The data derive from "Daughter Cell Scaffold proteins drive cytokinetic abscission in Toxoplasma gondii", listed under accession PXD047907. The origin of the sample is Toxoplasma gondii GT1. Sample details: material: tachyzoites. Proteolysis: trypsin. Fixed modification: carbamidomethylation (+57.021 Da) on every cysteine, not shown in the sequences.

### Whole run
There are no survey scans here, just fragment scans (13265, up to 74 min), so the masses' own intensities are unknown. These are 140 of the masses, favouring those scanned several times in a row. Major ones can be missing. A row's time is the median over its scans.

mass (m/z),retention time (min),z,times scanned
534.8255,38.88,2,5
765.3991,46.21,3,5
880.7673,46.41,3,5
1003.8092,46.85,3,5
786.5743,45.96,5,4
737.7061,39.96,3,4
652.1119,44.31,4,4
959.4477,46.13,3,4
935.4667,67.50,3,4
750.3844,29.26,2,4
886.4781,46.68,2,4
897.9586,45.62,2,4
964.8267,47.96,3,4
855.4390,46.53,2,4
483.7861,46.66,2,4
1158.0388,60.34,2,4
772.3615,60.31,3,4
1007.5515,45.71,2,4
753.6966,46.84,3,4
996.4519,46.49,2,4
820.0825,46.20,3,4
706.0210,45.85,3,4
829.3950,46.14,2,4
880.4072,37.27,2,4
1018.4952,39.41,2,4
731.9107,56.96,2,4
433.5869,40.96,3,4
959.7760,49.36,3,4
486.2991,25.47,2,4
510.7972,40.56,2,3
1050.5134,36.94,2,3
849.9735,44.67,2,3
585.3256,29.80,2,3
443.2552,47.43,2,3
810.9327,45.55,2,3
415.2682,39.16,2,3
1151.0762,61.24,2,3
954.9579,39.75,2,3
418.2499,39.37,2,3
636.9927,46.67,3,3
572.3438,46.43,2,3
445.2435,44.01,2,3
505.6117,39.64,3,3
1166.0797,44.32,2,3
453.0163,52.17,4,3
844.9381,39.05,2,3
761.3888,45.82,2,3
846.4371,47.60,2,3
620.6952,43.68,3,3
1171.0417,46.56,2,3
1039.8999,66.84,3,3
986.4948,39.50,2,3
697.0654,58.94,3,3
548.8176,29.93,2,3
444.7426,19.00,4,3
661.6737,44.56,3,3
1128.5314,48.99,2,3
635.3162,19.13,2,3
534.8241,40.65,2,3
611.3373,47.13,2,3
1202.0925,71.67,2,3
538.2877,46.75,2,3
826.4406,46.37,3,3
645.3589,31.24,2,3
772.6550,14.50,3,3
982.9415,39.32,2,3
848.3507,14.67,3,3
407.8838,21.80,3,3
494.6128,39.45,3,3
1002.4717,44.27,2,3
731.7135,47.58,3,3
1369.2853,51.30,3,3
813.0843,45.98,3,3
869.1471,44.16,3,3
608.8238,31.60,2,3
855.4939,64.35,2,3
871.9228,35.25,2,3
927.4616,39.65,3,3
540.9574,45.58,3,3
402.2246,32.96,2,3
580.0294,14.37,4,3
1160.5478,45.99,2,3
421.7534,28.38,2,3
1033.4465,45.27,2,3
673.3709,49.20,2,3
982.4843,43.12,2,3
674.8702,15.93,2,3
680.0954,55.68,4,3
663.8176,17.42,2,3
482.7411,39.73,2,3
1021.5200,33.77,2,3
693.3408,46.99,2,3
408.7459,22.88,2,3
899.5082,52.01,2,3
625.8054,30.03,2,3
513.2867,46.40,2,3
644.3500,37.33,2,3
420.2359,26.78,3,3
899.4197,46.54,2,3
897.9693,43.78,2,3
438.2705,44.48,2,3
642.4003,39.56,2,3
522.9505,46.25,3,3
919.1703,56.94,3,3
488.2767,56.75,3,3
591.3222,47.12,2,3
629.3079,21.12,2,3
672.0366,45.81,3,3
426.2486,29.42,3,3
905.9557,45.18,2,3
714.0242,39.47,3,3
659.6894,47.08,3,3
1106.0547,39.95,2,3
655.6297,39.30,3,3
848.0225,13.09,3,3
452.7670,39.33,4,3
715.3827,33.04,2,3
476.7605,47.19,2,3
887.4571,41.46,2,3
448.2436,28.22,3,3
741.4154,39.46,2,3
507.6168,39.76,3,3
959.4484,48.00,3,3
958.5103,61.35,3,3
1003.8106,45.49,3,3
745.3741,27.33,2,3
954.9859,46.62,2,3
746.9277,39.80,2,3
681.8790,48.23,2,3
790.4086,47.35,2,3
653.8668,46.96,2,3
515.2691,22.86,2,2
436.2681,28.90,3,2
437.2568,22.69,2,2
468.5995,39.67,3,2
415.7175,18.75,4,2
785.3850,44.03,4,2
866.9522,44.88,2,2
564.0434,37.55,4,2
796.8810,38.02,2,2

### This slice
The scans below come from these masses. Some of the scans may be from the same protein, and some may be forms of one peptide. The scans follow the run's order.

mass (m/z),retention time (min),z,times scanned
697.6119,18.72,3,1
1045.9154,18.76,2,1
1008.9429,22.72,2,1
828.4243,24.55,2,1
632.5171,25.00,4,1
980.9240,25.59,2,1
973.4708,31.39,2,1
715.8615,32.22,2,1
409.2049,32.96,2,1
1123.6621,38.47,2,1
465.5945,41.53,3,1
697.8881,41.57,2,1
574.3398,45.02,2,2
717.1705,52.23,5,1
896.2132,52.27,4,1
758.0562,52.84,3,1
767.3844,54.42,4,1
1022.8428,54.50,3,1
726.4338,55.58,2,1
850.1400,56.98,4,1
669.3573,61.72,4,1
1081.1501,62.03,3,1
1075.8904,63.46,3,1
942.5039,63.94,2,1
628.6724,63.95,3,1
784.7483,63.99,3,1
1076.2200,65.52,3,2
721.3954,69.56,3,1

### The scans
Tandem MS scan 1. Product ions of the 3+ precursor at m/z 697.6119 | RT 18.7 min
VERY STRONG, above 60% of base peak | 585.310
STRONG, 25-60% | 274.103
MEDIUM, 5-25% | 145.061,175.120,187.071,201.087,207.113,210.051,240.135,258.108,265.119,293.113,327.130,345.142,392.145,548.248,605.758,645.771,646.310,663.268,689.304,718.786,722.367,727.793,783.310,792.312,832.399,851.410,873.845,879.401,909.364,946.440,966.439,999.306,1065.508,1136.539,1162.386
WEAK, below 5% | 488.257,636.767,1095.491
Possible sequences:
1) SGEAYEEDDEDEHPGQQR 0.99
Source protein: Putative DnaJ family chaperone (TGGT1_311240, S7UT35)
Fragment matches: 175.120 is y1, 488.257 is y4, 585.310 is y5, 722.367 is y6, 851.410 is y7, 966.439 is y8, 1095.491 is y9, 548.248 is y9++, 605.758 is y10++, 663.268 is y11++, 727.793 is y12++, 792.312 is y13++, 873.845 is y14++, 909.364 is y15++, 145.061 is b2, 274.103 is b3, 345.142 is b4, 718.786 is y12-H2O++, 783.310 is y13-H2O++, 327.130 is b4-H2O, 187.071 is internal GE, 201.087 is internal EA, 258.108 is internal GEA, 265.119 is internal YE-CO, 293.113 is internal YE

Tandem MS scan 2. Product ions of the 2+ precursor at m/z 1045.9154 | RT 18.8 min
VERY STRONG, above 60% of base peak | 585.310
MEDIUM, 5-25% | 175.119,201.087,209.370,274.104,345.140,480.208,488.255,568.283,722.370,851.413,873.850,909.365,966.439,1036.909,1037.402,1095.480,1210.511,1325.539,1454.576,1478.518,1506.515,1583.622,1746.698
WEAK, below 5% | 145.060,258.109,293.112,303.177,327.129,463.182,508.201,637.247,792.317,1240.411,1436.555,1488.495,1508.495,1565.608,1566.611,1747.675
Same neutral mass as scan 1, at another charge and at about the same time. The peaks in common include that scan's y5, y6, y7, y8, y9, y13++, y14++ and y15++.
Possible sequences:
1) SGEAYEEDDEDEHPGQQR 0.99
Source protein: Putative DnaJ family chaperone (TGGT1_311240, S7UT35)
Fragment matches: 175.119 is y1, 303.177 is y2, 488.255 is y4, 585.310 is y5, 722.370 is y6, 851.413 is y7, 966.439 is y8, 1095.480 is y9, 1210.511 is y10, 1325.539 is y11, 1454.576 is y12, 1583.622 is y13, 792.317 is y13++, 1746.698 is y14, 873.850 is y14++, 909.365 is y15++, 145.060 is b2, 274.104 is b3, 345.140 is b4, 508.201 is b5, 637.247 is b6, 1240.411 is b11, 1506.515 is b13, 568.283 is y5-NH3, 1565.608 is y13-H2O, 327.129 is b4-H2O, 1488.495 is b13-H2O, 480.208 is a5, 1478.518 is a13, 1036.909 is prec-H2O++, 1037.402 is prec-NH3++, 201.087 is internal EA, 258.109 is internal GEA, 293.112 is internal YE, 1566.611 is y13-H2O M+1

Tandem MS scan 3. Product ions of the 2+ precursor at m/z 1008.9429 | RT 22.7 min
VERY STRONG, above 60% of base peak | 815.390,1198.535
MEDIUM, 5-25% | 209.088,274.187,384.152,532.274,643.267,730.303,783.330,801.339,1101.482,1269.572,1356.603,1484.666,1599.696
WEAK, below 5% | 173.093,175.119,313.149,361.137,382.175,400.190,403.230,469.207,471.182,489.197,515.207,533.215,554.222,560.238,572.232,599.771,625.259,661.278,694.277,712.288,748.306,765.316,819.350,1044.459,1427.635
Possible sequences:
1) TASSADGASAPGGGDPGEEEVR 0.99
Source protein: Myosin F (TGGT1_278870, S7UZI5)
Fragment matches: 175.119 is y1, 274.187 is y2, 403.230 is y3, 532.274 is y4, 815.390 is y7, 1044.459 is y10, 1101.482 is y11, 1198.535 is y12, 599.771 is y12++, 1269.572 is y13, 1356.603 is y14, 1427.635 is y15, 1484.666 is y16, 1599.696 is y17, 173.093 is b2, 533.215 is b6, 661.278 is b8, 748.306 is b9, 819.350 is b10, 515.207 is b6-H2O, 572.232 is b7-H2O, 643.267 is b8-H2O, 730.303 is b9-H2O, 801.339 is b10-H2O, 313.149 is internal SAPG, 361.137 is internal SSAD, 384.152 is internal PGGGD

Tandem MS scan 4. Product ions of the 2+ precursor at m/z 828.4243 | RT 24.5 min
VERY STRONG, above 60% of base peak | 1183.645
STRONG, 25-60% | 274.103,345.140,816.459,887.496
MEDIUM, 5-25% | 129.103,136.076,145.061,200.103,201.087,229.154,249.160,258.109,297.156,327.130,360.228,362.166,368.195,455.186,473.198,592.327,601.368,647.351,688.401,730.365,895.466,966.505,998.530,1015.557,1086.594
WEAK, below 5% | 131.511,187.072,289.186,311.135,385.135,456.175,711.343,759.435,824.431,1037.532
Possible sequences:
1) SGEAQPAQAGASGALAAAK 0.99
Source protein: Uncharacterized protein (TGGT1_300180, S7UGK1)
Fragment matches: 289.186 is y3, 360.228 is y4, 601.368 is y7, 688.401 is y8, 759.435 is y9, 816.459 is y10, 887.496 is y11, 1015.557 is y12, 1086.594 is y13, 1183.645 is y14, 592.327 is y14++, 145.061 is b2, 274.103 is b3, 345.140 is b4, 473.198 is b5, 129.103 is y1-H2O, 998.530 is y12-NH3, 647.351 is y15-H2O++, 327.130 is b4-H2O, 455.186 is b5-H2O, 456.175 is b5-NH3, 187.072 is internal GE, 200.103 is internal AQ, 201.087 is internal EA, 258.109 is internal GEA, 297.156 is internal AQP, 368.195 is internal AQPA

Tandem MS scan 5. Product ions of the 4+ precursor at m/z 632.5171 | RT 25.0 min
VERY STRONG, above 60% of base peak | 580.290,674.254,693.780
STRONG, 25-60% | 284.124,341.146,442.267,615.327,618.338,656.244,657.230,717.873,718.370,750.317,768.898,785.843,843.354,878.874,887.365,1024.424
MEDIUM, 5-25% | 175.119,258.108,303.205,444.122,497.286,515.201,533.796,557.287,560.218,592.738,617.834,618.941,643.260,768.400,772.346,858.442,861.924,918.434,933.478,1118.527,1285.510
Possible sequences:
1) QCN[Deamidated]GVGGPADALTTCHDCDGHGVK 0.98
Source protein: Putative DnaJ family chaperone (TGGT1_311240, S7UT35)
Fragment matches: 303.205 is y3, 497.286 is y5, 772.346 is y7, 887.365 is y8, 1024.424 is y9, 592.738 is y10++, 1285.510 is y11, 643.260 is y11++, 693.780 is y12++, 750.317 is y13++, 785.843 is y14++, 843.354 is y15++, 878.874 is y16++, 560.218 is b5, 674.254 is b7, 444.122 is b4-NH3, 656.244 is b7-H2O, 657.230 is b7-NH3, 258.108 is internal ADA, 284.124 is internal PAD, 341.146 is internal GPAD

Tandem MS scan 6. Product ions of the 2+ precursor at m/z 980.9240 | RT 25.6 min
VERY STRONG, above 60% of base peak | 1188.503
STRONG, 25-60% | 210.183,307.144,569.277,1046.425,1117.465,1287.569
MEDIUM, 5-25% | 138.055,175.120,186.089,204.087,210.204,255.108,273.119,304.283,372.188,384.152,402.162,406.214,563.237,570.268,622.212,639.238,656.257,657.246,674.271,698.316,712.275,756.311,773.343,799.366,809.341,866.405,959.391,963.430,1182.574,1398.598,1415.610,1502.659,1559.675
Possible sequences:
1) ANSEGSQVAASCTEYVCK 0.99
Source protein: Myosin F (TGGT1_278870, S7UZI5)
Fragment matches: 307.144 is y2, 406.214 is y3, 569.277 is y4, 698.316 is y5, 799.366 is y6, 959.391 is y7, 1046.425 is y8, 1117.465 is y9, 1188.503 is y10, 1287.569 is y11, 1502.659 is y13, 1559.675 is y14, 186.089 is b2, 273.119 is b3, 402.162 is b4, 674.271 is b7, 773.343 is b8, 1398.598 is y12-NH3, 255.108 is b3-H2O, 384.152 is b4-H2O, 656.257 is b7-H2O, 657.246 is b7-NH3, 756.311 is b8-NH3, 372.188 is internal GSQV

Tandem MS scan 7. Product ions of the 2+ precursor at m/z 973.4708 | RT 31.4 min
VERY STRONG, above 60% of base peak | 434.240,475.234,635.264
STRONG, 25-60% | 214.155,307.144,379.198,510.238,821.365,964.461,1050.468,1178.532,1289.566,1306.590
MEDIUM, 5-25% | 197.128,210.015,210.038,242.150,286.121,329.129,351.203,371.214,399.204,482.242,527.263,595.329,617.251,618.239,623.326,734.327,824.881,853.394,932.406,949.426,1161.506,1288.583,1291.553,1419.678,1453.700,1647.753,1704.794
Possible sequences:
1) QIGPMIQQTQSVCPACK 0.99
Source protein: Putative DnaJ family chaperone (TGGT1_311240, S7UT35)
Fragment matches: 307.144 is y2, 475.234 is y4, 635.264 is y5, 734.327 is y6, 821.365 is y7, 949.426 is y8, 1050.468 is y9, 1178.532 is y10, 1306.590 is y11, 1419.678 is y12, 1647.753 is y14, 1704.794 is y15, 242.150 is b2, 527.263 is b5, 618.239 is y5-NH3, 932.406 is y8-NH3, 1161.506 is y10-NH3, 1288.583 is y11-H2O, 1289.566 is y11-NH3, 379.198 is b4-NH3, 510.238 is b5-NH3, 623.326 is b6-NH3, 1453.700 is b13-H2O, 214.155 is a2, 964.461 is prec-H2O++, 286.121 is internal GPM, 329.129 is internal CPA, 399.204 is internal IGPM

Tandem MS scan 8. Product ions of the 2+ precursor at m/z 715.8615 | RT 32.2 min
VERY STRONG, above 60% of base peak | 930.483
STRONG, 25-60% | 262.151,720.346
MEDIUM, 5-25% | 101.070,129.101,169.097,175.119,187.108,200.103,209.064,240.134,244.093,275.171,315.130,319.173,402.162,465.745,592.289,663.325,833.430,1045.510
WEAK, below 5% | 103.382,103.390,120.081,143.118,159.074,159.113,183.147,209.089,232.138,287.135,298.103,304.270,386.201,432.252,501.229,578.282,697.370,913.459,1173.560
Possible sequences:
1) VSAQDPLGACISGR 0.99
Source protein: Myosin F (TGGT1_278870, S7UZI5)
Fragment matches: 175.119 is y1, 232.138 is y2, 319.173 is y3, 432.252 is y4, 592.289 is y5, 663.325 is y6, 720.346 is y7, 833.430 is y8, 930.483 is y9, 465.745 is y9++, 1045.510 is y10, 1173.560 is y11, 187.108 is b2, 386.201 is b4, 501.229 is b5, 913.459 is y9-NH3, 578.282 is y11-H2O++, 169.097 is b2-H2O, 240.134 is b3-H2O, 159.113 is a2, 200.103 is internal AQ, 244.093 is internal QD, 287.135 is internal SAQ, 315.130 is internal AQD, 402.162 is internal SAQD, 101.070 is imm. Q

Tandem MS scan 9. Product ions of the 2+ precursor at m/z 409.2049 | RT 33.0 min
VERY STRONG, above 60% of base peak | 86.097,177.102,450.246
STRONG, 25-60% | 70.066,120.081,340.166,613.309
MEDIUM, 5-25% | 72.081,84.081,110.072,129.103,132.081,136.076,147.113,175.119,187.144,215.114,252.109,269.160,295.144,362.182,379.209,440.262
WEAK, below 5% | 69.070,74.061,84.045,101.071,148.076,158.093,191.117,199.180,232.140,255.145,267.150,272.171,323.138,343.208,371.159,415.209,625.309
Possible sequences: none found

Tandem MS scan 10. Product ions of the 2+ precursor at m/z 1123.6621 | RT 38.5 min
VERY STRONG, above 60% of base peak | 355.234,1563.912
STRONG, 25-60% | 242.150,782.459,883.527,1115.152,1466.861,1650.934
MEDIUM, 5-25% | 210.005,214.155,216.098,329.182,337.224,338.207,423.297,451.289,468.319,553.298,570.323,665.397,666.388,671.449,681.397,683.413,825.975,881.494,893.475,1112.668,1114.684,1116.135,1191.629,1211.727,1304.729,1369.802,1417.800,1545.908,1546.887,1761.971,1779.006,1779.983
Possible sequences:
1) QLLIQSPPGTVTKPDAVQIIK 0.99
Source protein: Putative DnaJ family chaperone (TGGT1_311240, S7UT35)
Fragment matches: 671.449 is y6, 883.527 is y8, 1112.668 is y10, 1211.727 is y11, 1369.802 is y13, 1466.861 is y14, 1563.912 is y15, 782.459 is y15++, 1650.934 is y16, 825.975 is y16++, 1779.006 is y17, 242.150 is b2, 355.234 is b3, 468.319 is b4, 683.413 is b6, 1545.908 is y15-H2O, 1546.887 is y15-NH3, 1761.971 is y17-NH3, 881.494 is y17-NH3++, 337.224 is b3-H2O, 338.207 is b3-NH3, 451.289 is b4-NH3, 665.397 is b6-H2O, 666.388 is b6-NH3, 214.155 is a2, 1115.152 is prec-NH3++, 216.098 is internal QS, 329.182 is internal IQS, 553.298 is internal PPGTVT

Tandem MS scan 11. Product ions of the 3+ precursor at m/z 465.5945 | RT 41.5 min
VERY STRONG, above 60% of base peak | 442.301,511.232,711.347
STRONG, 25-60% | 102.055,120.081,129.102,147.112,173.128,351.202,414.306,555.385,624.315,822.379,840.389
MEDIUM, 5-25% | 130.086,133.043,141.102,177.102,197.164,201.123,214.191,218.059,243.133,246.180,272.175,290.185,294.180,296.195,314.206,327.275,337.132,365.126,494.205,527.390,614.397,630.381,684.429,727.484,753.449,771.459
Possible sequences:
1) KISLLESLCGFK 0.99
Source protein: Putative DnaJ family chaperone (TGGT1_311240, S7UT35)
Fragment matches: 147.112 is y1, 294.180 is y2, 351.202 is y3, 511.232 is y4, 624.315 is y5, 711.347 is y6, 840.389 is y7, 442.301 is b4, 555.385 is b5, 684.429 is b6, 771.459 is b7, 129.102 is y1-H2O, 130.086 is y1-NH3, 494.205 is y4-NH3, 822.379 is y7-H2O, 753.449 is b7-H2O, 214.191 is a2, 414.306 is a4, 527.390 is a5, 173.128 is internal IS-CO, 201.123 is internal IS, 218.059 is internal CG, 243.133 is internal LE, 296.195 is internal ISL-H2O, 314.206 is internal ISL, 365.126 is internal CGF, 102.055 is imm. E, 120.081 is imm. F, 133.043 is imm. C(cam)

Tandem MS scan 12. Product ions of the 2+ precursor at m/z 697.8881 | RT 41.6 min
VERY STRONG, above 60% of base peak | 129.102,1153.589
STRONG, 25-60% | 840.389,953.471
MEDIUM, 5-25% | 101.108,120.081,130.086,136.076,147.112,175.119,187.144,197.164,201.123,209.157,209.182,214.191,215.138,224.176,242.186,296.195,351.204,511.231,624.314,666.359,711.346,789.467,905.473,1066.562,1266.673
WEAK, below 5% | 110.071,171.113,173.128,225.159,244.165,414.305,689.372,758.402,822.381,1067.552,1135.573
The same neutral mass as scan 11, in a different charge state and at about the same time. The peaks in common include scan 11's y1, y3, y4, y5, y6 and y7.
Possible sequences:
1) KISLLESLCGFK 0.99
Source protein: Putative DnaJ family chaperone (TGGT1_311240, S7UT35)
Fragment matches: 147.112 is y1, 351.204 is y3, 511.231 is y4, 624.314 is y5, 711.346 is y6, 840.389 is y7, 953.471 is y8, 1066.562 is y9, 1153.589 is y10, 1266.673 is y11, 242.186 is b2, 129.102 is y1-H2O, 130.086 is y1-NH3, 822.381 is y7-H2O, 1135.573 is y10-H2O, 224.176 is b2-H2O, 225.159 is b2-NH3, 101.108 is a1, 214.191 is a2, 689.372 is prec-NH3++, 173.128 is internal IS-CO, 201.123 is internal IS, 120.081 is imm. F

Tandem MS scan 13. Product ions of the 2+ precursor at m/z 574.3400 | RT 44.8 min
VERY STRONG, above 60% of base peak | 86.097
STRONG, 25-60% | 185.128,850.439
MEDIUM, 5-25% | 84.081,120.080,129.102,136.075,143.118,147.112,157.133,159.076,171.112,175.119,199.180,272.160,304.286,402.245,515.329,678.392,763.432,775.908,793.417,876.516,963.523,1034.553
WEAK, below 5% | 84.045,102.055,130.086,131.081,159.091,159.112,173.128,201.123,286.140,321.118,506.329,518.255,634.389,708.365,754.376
Possible sequences:
1) TGLLEQFLVK 0.99
Source protein: Myosin F (TGGT1_278870, S7UZI5)
Fragment matches: 147.112 is y1, 506.329 is y4, 634.389 is y5, 763.432 is y6, 876.516 is y7, 159.076 is b2, 272.160 is b3, 129.102 is y1-H2O, 130.086 is y1-NH3, 131.081 is a2, 143.118 is internal GL-CO, 171.112 is internal GL, 84.045 is imm. E-H2O, 84.081 is imm. K-NH3, 86.097 is imm. L/I, 102.055 is imm. E, 120.080 is imm. F

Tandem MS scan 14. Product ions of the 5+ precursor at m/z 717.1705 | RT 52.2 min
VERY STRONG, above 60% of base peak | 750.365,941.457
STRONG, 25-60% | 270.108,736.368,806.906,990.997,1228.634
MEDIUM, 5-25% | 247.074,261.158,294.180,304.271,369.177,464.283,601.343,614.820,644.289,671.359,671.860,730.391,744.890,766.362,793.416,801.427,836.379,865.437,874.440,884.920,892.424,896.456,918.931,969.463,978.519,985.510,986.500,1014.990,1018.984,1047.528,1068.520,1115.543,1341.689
Possible sequences:
1) VIFRGDADERPNEIPGDVIFILEQQEHAVFK 0.90
Source protein: Putative DnaJ family chaperone (TGGT1_311240, S7UT35)
Fragment matches: 294.180 is y2, 464.283 is y4, 601.343 is y5, 730.391 is y6, 986.500 is y8, 1115.543 is y9, 1228.634 is y10, 614.820 is y10++, 671.359 is y11++, 744.890 is y12++, 801.427 is y13++, 985.510 is y17++, 874.440 is b8, 750.365 is b13++, 806.906 is b14++, 941.457 is b17++, 990.997 is b18++, 1047.528 is b19++, 969.463 is y8-NH3, 736.368 is y12-NH3++, 261.158 is internal IF, 270.108 is internal PGD, 369.177 is internal PGDV, 671.860 is y11++ M+1

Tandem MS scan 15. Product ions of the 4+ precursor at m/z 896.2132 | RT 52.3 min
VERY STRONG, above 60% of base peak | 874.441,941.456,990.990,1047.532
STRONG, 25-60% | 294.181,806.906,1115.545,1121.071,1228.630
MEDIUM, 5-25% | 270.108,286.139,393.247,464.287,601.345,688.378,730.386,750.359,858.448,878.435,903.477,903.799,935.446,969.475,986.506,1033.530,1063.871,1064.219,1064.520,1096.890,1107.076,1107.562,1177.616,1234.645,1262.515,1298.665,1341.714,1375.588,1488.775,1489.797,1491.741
Same neutral mass as scan 14, in a different charge state and at about the same time. Shared peaks include that scan's b19++, y2, y4, y5, y6, y8, y9 and y10.
Possible sequences:
1) VIFRGDADERPNEIPGDVIFILEQQEHAVFK 0.99
Source protein: Putative DnaJ family chaperone (TGGT1_311240, S7UT35)
Fragment matches: 294.181 is y2, 393.247 is y3, 464.287 is y4, 601.345 is y5, 730.386 is y6, 858.448 is y7, 986.506 is y8, 1115.545 is y9, 1228.630 is y10, 1341.714 is y11, 1488.775 is y12, 903.477 is y23+++, 688.378 is b6, 874.441 is b8, 750.359 is b13++, 806.906 is b14++, 941.456 is b17++, 990.990 is b18++, 1047.532 is b19++, 1121.071 is b20++, 1177.616 is b21++, 1298.665 is b23++, 1063.871 is b28+++, 1096.890 is b29+++, 969.475 is y8-NH3, 270.108 is internal PGD

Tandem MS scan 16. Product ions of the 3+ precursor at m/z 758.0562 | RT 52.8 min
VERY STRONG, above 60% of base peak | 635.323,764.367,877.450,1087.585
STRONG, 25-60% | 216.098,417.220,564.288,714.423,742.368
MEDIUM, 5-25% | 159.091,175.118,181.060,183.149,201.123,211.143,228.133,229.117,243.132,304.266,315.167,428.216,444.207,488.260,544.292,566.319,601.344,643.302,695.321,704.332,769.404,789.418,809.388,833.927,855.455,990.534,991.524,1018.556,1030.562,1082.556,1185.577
Possible sequences:
1) SQVEAQVLESNPLLEAFGNAR 0.99
Source protein: Myosin F (TGGT1_278870, S7UZI5)
Fragment matches: 175.118 is y1, 417.220 is y4, 564.288 is y5, 635.323 is y6, 764.367 is y7, 877.450 is y8, 990.534 is y9, 1087.585 is y10, 544.292 is y10++, 216.098 is b2, 315.167 is b3, 444.207 is b4, 643.302 is b6, 742.368 is b7, 855.455 is b8, 1185.577 is b11, 183.149 is internal PL-CO, 201.123 is internal VE-CO, 211.143 is internal PL, 228.133 is internal QV, 229.117 is internal VE, 243.132 is internal LE

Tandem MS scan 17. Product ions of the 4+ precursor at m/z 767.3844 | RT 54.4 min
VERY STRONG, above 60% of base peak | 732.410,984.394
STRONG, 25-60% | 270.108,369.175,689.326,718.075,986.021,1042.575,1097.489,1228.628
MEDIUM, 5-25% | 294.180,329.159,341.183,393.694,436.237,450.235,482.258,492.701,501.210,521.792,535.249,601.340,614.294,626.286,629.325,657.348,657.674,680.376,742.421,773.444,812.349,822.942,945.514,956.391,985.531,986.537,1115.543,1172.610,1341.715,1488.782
Compared with scan 14, the neutral mass is about 515.31 Da lighter. Recurring here: that scan's y2, y5, y9, y10 and y17++. Shifted by that mass, divided by the ion's charge: that scan's b13++ to 492.701 (b9++ here).
Possible sequences:
1) GDADERPNEIPGDVIFILEQQEHAVFK 0.90
Source protein: Putative DnaJ family chaperone (TGGT1_311240, S7UT35)
Fragment matches: 294.180 is y2, 601.340 is y5, 1115.543 is y9, 1228.628 is y10, 1341.715 is y11, 1488.782 is y12, 985.531 is y17++, 657.348 is y17+++, 984.394 is b9, 492.701 is b9++, 1097.489 is b10, 626.286 is b12++, 270.108 is internal PGD, 369.175 is internal PGDV, 482.258 is internal PGDVI, 629.325 is internal PGDVIF

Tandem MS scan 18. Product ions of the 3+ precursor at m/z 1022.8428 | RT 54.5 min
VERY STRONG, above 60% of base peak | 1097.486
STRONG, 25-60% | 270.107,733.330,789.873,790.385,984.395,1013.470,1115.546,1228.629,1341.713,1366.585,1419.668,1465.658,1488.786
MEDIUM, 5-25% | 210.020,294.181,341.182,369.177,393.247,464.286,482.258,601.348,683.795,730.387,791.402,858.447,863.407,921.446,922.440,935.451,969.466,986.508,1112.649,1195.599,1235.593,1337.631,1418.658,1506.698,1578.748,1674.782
Same neutral mass as scan 17, at another charge and at about the same time. Shared peaks include that scan's b9, b10, y2, y5, y9, y10, y11 and y12.
Possible sequences:
1) GDADERPNEIPGDVIFILEQQEHAVFK 0.99
Source protein: Putative DnaJ family chaperone (TGGT1_311240, S7UT35)
Fragment matches: 294.181 is y2, 393.247 is y3, 464.286 is y4, 601.348 is y5, 730.387 is y6, 858.447 is y7, 986.508 is y8, 1115.546 is y9, 1228.629 is y10, 1341.713 is y11, 1488.786 is y12, 984.395 is b9, 1097.486 is b10, 1366.585 is b13, 683.795 is b13++, 1465.658 is b14, 733.330 is b14++, 1578.748 is b15, 789.873 is b15++, 863.407 is b16++, 1337.631 is b24++, 270.107 is internal PGD, 369.177 is internal PGDV, 482.258 is internal PGDVI

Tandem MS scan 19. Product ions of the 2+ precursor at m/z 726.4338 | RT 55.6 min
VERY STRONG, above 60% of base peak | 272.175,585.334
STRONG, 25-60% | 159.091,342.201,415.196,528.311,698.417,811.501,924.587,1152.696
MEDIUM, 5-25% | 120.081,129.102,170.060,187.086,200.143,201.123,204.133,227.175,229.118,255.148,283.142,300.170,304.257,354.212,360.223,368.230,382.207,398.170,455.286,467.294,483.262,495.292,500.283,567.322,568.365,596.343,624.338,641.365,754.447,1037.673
Possible sequences:
1) WIDLLLLGPAGVGK 0.99
Source protein: Myosin F (TGGT1_278870, S7UZI5)
Fragment matches: 204.133 is y2, 360.223 is y4, 528.311 is y6, 585.334 is y7, 698.417 is y8, 811.501 is y9, 924.587 is y10, 1037.673 is y11, 1152.696 is y12, 300.170 is b2, 415.196 is b3, 641.365 is b5, 754.447 is b6, 129.102 is y1-H2O, 272.175 is a2, 201.123 is internal ID-CO, 227.175 is internal LL, 229.118 is internal ID, 283.142 is internal GPAG, 342.201 is internal IDL, 382.207 is internal PAGVG, 455.286 is internal IDLL, 159.091 is imm. W

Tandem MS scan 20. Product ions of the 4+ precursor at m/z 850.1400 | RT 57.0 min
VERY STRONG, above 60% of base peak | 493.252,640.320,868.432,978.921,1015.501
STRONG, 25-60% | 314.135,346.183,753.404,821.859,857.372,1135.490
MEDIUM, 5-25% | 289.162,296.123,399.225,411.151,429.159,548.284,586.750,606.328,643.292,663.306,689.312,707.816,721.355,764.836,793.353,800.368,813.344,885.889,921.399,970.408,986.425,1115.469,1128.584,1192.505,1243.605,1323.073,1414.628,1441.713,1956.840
Possible sequences:
1) RIYDDHGEEGLENGGAGADPTDIFDLFFGGGR 0.99
Source protein: Putative DnaJ family chaperone (TGGT1_311240, S7UT35)
Fragment matches: 289.162 is y3, 346.183 is y4, 493.252 is y5, 640.320 is y6, 753.404 is y7, 868.432 is y8, 1015.501 is y9, 1128.584 is y10, 1243.605 is y11, 1441.713 is y13, 721.355 is y13++, 548.284 is b4, 663.306 is b5, 800.368 is b6, 986.425 is b8, 1115.469 is b9, 586.750 is b10++, 643.292 is b11++, 1414.628 is b12, 707.816 is b12++, 764.836 is b13++, 793.353 is b14++, 821.859 is b15++, 857.372 is b16++, 885.889 is b17++, 921.399 is b18++, 1956.840 is b19, 978.921 is b19++, 1135.490 is b22++, 1323.073 is b25++, 813.344 is b15-NH3++, 970.408 is b19-NH3++, 296.123 is internal DPT-H2O, 314.135 is internal DPT, 429.159 is internal DPTD, 689.312 is internal PTDIFD

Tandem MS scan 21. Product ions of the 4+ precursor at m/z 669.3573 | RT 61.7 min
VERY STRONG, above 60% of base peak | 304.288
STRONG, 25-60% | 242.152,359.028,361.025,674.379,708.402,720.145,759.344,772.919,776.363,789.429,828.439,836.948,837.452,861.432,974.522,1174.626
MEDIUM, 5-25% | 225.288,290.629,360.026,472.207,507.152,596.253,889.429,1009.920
Possible sequences:
1) QLNEGYAILQELQSLLQETAEKR 0.90
Source protein: Poly [ADP-ribose] polymerase (TGGT1_270840, S7V536)
Fragment matches: 861.432 is y7, 974.522 is y8, 1174.626 is y10, 708.402 is y12++, 772.919 is y13++, 836.948 is y14++, 242.152 is b2, 776.363 is b7, 889.429 is b8, 828.439 is y14-NH3++, 759.344 is b7-NH3, 837.452 is y14++ M+1

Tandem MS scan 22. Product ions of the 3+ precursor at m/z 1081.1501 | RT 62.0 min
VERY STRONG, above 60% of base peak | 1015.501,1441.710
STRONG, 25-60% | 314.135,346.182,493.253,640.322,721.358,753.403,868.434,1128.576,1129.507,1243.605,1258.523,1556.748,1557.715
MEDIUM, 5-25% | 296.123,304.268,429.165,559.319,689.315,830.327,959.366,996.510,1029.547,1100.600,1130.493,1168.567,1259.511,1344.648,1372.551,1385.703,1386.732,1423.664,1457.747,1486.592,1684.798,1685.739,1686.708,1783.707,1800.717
Compared with scan 20, the neutral mass is about 156.10 Da lighter. Shared peaks include scan 20's y6, y7, y8, y9, y10, y11, y13 and y13++. Moved by the same mass: that scan's b8 to 830.327 (b7 here), b9 to 959.366 (b8 here), b12 to 1258.523 (b11 here), b19 to 1800.717 (b18 here).
Possible sequences:
1) IYDDHGEEGLENGGAGADPTDIFDLFFGGGR 0.99
Source protein: Putative DnaJ family chaperone (TGGT1_311240, S7UT35)
Fragment matches: 346.182 is y4, 493.253 is y5, 640.322 is y6, 753.403 is y7, 868.434 is y8, 1015.501 is y9, 1128.576 is y10, 1243.605 is y11, 1344.648 is y12, 1441.710 is y13, 721.358 is y13++, 1556.748 is y14, 1684.798 is y16, 830.327 is b7, 959.366 is b8, 1258.523 is b11, 1372.551 is b12, 1486.592 is b14, 1800.717 is b18, 1783.707 is b18-NH3, 296.123 is internal DPT-H2O, 314.135 is internal DPT, 689.315 is internal PTDIFD

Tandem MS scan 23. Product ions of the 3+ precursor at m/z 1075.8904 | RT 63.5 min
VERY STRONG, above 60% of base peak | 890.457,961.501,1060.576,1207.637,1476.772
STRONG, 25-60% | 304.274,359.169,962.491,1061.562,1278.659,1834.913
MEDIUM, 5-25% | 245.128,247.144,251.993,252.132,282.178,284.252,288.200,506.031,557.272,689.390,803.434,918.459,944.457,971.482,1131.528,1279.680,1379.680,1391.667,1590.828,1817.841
Possible sequences:
1) VFTDSSPALAAAFLPFNPTAFVASNSNSILR 0.90
Source protein: Myosin F (TGGT1_278870, S7UZI5)
Fragment matches: 288.200 is y2, 689.390 is y6, 803.434 is y7, 890.457 is y8, 961.501 is y9, 1060.576 is y10, 1207.637 is y11, 1476.772 is y14, 1590.828 is y15, 1834.913 is y17, 247.144 is b2, 918.459 is b9, 1278.659 is b13, 971.482 is b10-H2O, 245.128 is internal PF, 282.178 is internal PAL, 359.169 is internal PFN, 557.272 is internal PFNPT

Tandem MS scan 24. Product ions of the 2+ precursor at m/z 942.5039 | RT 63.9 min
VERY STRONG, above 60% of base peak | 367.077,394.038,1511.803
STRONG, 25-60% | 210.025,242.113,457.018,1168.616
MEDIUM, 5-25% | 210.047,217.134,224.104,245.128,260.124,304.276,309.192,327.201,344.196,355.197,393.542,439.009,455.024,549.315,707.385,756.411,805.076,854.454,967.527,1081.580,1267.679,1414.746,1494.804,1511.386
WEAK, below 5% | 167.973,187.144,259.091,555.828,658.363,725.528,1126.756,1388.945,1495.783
Possible sequences:
1) ASTIPFVSNLFSAFLNR 0.99
Source protein: Myosin F (TGGT1_278870, S7UZI5)
Fragment matches: 549.315 is y4, 707.385 is y6, 854.454 is y7, 967.527 is y8, 1081.580 is y9, 1168.616 is y10, 1267.679 is y11, 1414.746 is y12, 1511.803 is y13, 756.411 is y13++, 260.124 is b3, 242.113 is b3-H2O, 355.197 is b4-H2O, 217.134 is internal PF-CO, 245.128 is internal PF, 344.196 is internal PFV

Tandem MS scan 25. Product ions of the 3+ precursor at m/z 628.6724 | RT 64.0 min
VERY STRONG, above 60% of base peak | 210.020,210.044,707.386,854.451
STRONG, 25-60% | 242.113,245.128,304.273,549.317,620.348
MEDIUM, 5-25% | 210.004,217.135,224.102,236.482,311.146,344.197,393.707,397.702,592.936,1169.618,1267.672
The same neutral mass as scan 24, at another charge and at about the same time. Recurring here: that scan's y4, y6, y7 and y11.
Possible sequences:
1) ASTIPFVSNLFSAFLNR 0.90
Source protein: Myosin F (TGGT1_278870, S7UZI5)
Fragment matches: 549.317 is y4, 620.348 is y5, 707.386 is y6, 854.451 is y7, 1267.672 is y11, 242.113 is b3-H2O, 217.135 is internal PF-CO, 245.128 is internal PF, 344.197 is internal PFV

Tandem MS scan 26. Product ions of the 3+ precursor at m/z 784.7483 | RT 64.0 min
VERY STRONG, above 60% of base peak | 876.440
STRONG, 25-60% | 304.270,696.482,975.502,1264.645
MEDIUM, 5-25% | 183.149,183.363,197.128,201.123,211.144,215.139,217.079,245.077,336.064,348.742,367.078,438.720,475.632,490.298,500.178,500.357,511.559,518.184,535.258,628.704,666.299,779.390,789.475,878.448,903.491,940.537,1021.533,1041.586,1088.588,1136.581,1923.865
Possible sequences:
1) ELVHLESLVDEIVPLMSSWR 0.90
Source protein: Myosin F (TGGT1_278870, S7UZI5)
Fragment matches: 535.258 is y4, 666.299 is y5, 779.390 is y6, 876.440 is y7, 438.720 is y7++, 975.502 is y8, 1088.588 is y9, 1264.645 is b11, 903.491 is b8-H2O, 215.139 is a2, 183.149 is internal PL-CO, 197.128 is internal VP, 201.123 is internal SL, 211.144 is internal PL, 217.079 is internal ES, 245.077 is internal DE

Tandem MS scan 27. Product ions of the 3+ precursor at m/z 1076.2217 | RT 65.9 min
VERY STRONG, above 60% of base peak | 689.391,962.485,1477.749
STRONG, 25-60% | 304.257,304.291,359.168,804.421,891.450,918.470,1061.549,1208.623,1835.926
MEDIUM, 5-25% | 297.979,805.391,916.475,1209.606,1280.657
Compared with scan 23, this peptide measures about 0.99 Da heavier. The peaks in common include that scan's y6. Moved by the same mass: scan 23's y7 to 804.421, y8 to 891.450, y9 to 962.485, y10 to 1061.549, y11 to 1208.623.
Possible sequences:
1) VFTDSSPALAAAFLPFNPTAFVASN[Deamidated]SNSILR 0.85
2) another sequence or form 0.15
Source protein: Myosin F (TGGT1_278870, S7UZI5)
Fragment matches: 689.391 is y6, 804.421 is y7, 891.450 is y8, 962.485 is y9, 1061.549 is y10, 1208.623 is y11, 1477.749 is y14, 1835.926 is y17, 359.168 is internal PFN

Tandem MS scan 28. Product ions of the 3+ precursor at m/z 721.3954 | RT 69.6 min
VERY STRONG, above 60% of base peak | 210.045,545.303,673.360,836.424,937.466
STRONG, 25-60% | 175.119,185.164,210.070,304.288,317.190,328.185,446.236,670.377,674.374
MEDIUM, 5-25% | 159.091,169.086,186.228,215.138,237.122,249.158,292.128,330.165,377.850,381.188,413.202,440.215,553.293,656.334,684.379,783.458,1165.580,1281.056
Possible sequences:
1) VLDLQTLLTDLTYQVEAAR 0.99
Source protein: Uncharacterized protein (TGGT1_300180, S7UGK1)
Fragment matches: 175.119 is y1, 317.190 is y3, 446.236 is y4, 545.303 is y5, 673.360 is y6, 836.424 is y7, 937.466 is y8, 1165.580 is y10, 328.185 is b3, 670.377 is b6, 783.458 is b7, 656.334 is y6-NH3, 185.164 is a2, 215.138 is internal TL, 292.128 is internal YQ, 330.165 is internal LTD

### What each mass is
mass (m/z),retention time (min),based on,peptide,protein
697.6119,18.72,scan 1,SGEAYEEDDEDEHPGQQR,Putative DnaJ family chaperone (S7UT35)
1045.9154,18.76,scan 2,SGEAYEEDDEDEHPGQQR,Putative DnaJ family chaperone (S7UT35)
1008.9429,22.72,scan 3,TASSADGASAPGGGDPGEEEVR,Myosin F (S7UZI5)
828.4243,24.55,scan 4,SGEAQPAQAGASGALAAAK,Uncharacterized protein (S7UGK1)
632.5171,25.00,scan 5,QCN[Deamidated]GVGGPADALTTCHDCDGHGVK,Putative DnaJ family chaperone (S7UT35)
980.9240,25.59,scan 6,ANSEGSQVAASCTEYVCK,Myosin F (S7UZI5)
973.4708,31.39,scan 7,QIGPMIQQTQSVCPACK,Putative DnaJ family chaperone (S7UT35)
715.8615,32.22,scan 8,VSAQDPLGACISGR,Myosin F (S7UZI5)
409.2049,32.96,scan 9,unlabelled,-
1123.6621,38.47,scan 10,QLLIQSPPGTVTKPDAVQIIK,Putative DnaJ family chaperone (S7UT35)
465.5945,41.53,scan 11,KISLLESLCGFK,Putative DnaJ family chaperone (S7UT35)
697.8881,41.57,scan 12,KISLLESLCGFK,Putative DnaJ family chaperone (S7UT35)
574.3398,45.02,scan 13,TGLLEQFLVK,Myosin F (S7UZI5)
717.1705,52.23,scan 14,VIFRGDADERPNEIPGDVIFILEQQEHAVFK,Putative DnaJ family chaperone (S7UT35)
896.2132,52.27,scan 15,VIFRGDADERPNEIPGDVIFILEQQEHAVFK,Putative DnaJ family chaperone (S7UT35)
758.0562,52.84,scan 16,SQVEAQVLESNPLLEAFGNAR,Myosin F (S7UZI5)
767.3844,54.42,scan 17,GDADERPNEIPGDVIFILEQQEHAVFK,Putative DnaJ family chaperone (S7UT35)
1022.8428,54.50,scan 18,GDADERPNEIPGDVIFILEQQEHAVFK,Putative DnaJ family chaperone (S7UT35)
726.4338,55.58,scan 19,WIDLLLLGPAGVGK,Myosin F (S7UZI5)
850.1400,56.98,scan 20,RIYDDHGEEGLENGGAGADPTDIFDLFFGGGR,Putative DnaJ family chaperone (S7UT35)
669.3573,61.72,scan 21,QLNEGYAILQELQSLLQETAEKR,Poly [ADP-ribose] polymerase (S7V536)
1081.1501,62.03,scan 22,IYDDHGEEGLENGGAGADPTDIFDLFFGGGR,Putative DnaJ family chaperone (S7UT35)
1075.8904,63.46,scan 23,VFTDSSPALAAAFLPFNPTAFVASNSNSILR,Myosin F (S7UZI5)
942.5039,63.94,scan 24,ASTIPFVSNLFSAFLNR,Myosin F (S7UZI5)
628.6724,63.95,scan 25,ASTIPFVSNLFSAFLNR,Myosin F (S7UZI5)
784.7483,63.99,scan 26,ELVHLESLVDEIVPLMSSWR,Myosin F (S7UZI5)
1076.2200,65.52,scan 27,VFTDSSPALAAAFLPFNPTAFVASN[Deamidated]SNSILR,Myosin F (S7UZI5)
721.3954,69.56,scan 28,VLDLQTLLTDLTYQVEAAR,Uncharacterized protein (S7UGK1)

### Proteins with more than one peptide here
- Scans 1, 2, 5, 7, 10, 11, 12, 14, 15, 17, 18, 20 and 22: 9 peptides of Putative DnaJ family chaperone (TGGT1_311240, S7UT35). These scans cover residues 84-115, 158-181, 186-202, 243-273, 284-295, 305-325 and 403-420 of its 426 residues.
- Scans 3, 6, 8, 13, 16, 19, 23, 24, 25, 26 and 27: 9 peptides of Myosin F (TGGT1_278870, S7UZI5). These scans cover residues 2-23, 231-251, 418-435, 664-680, 1251-1274, 1377-1390, 1427-1446 and 1713-1743 of its 1953 residues.
- Scans 4 and 28: 2 peptides of Uncharacterized protein (TGGT1_300180, S7UGK1). These scans cover residues 203-221 and 300-318 of its 329 residues.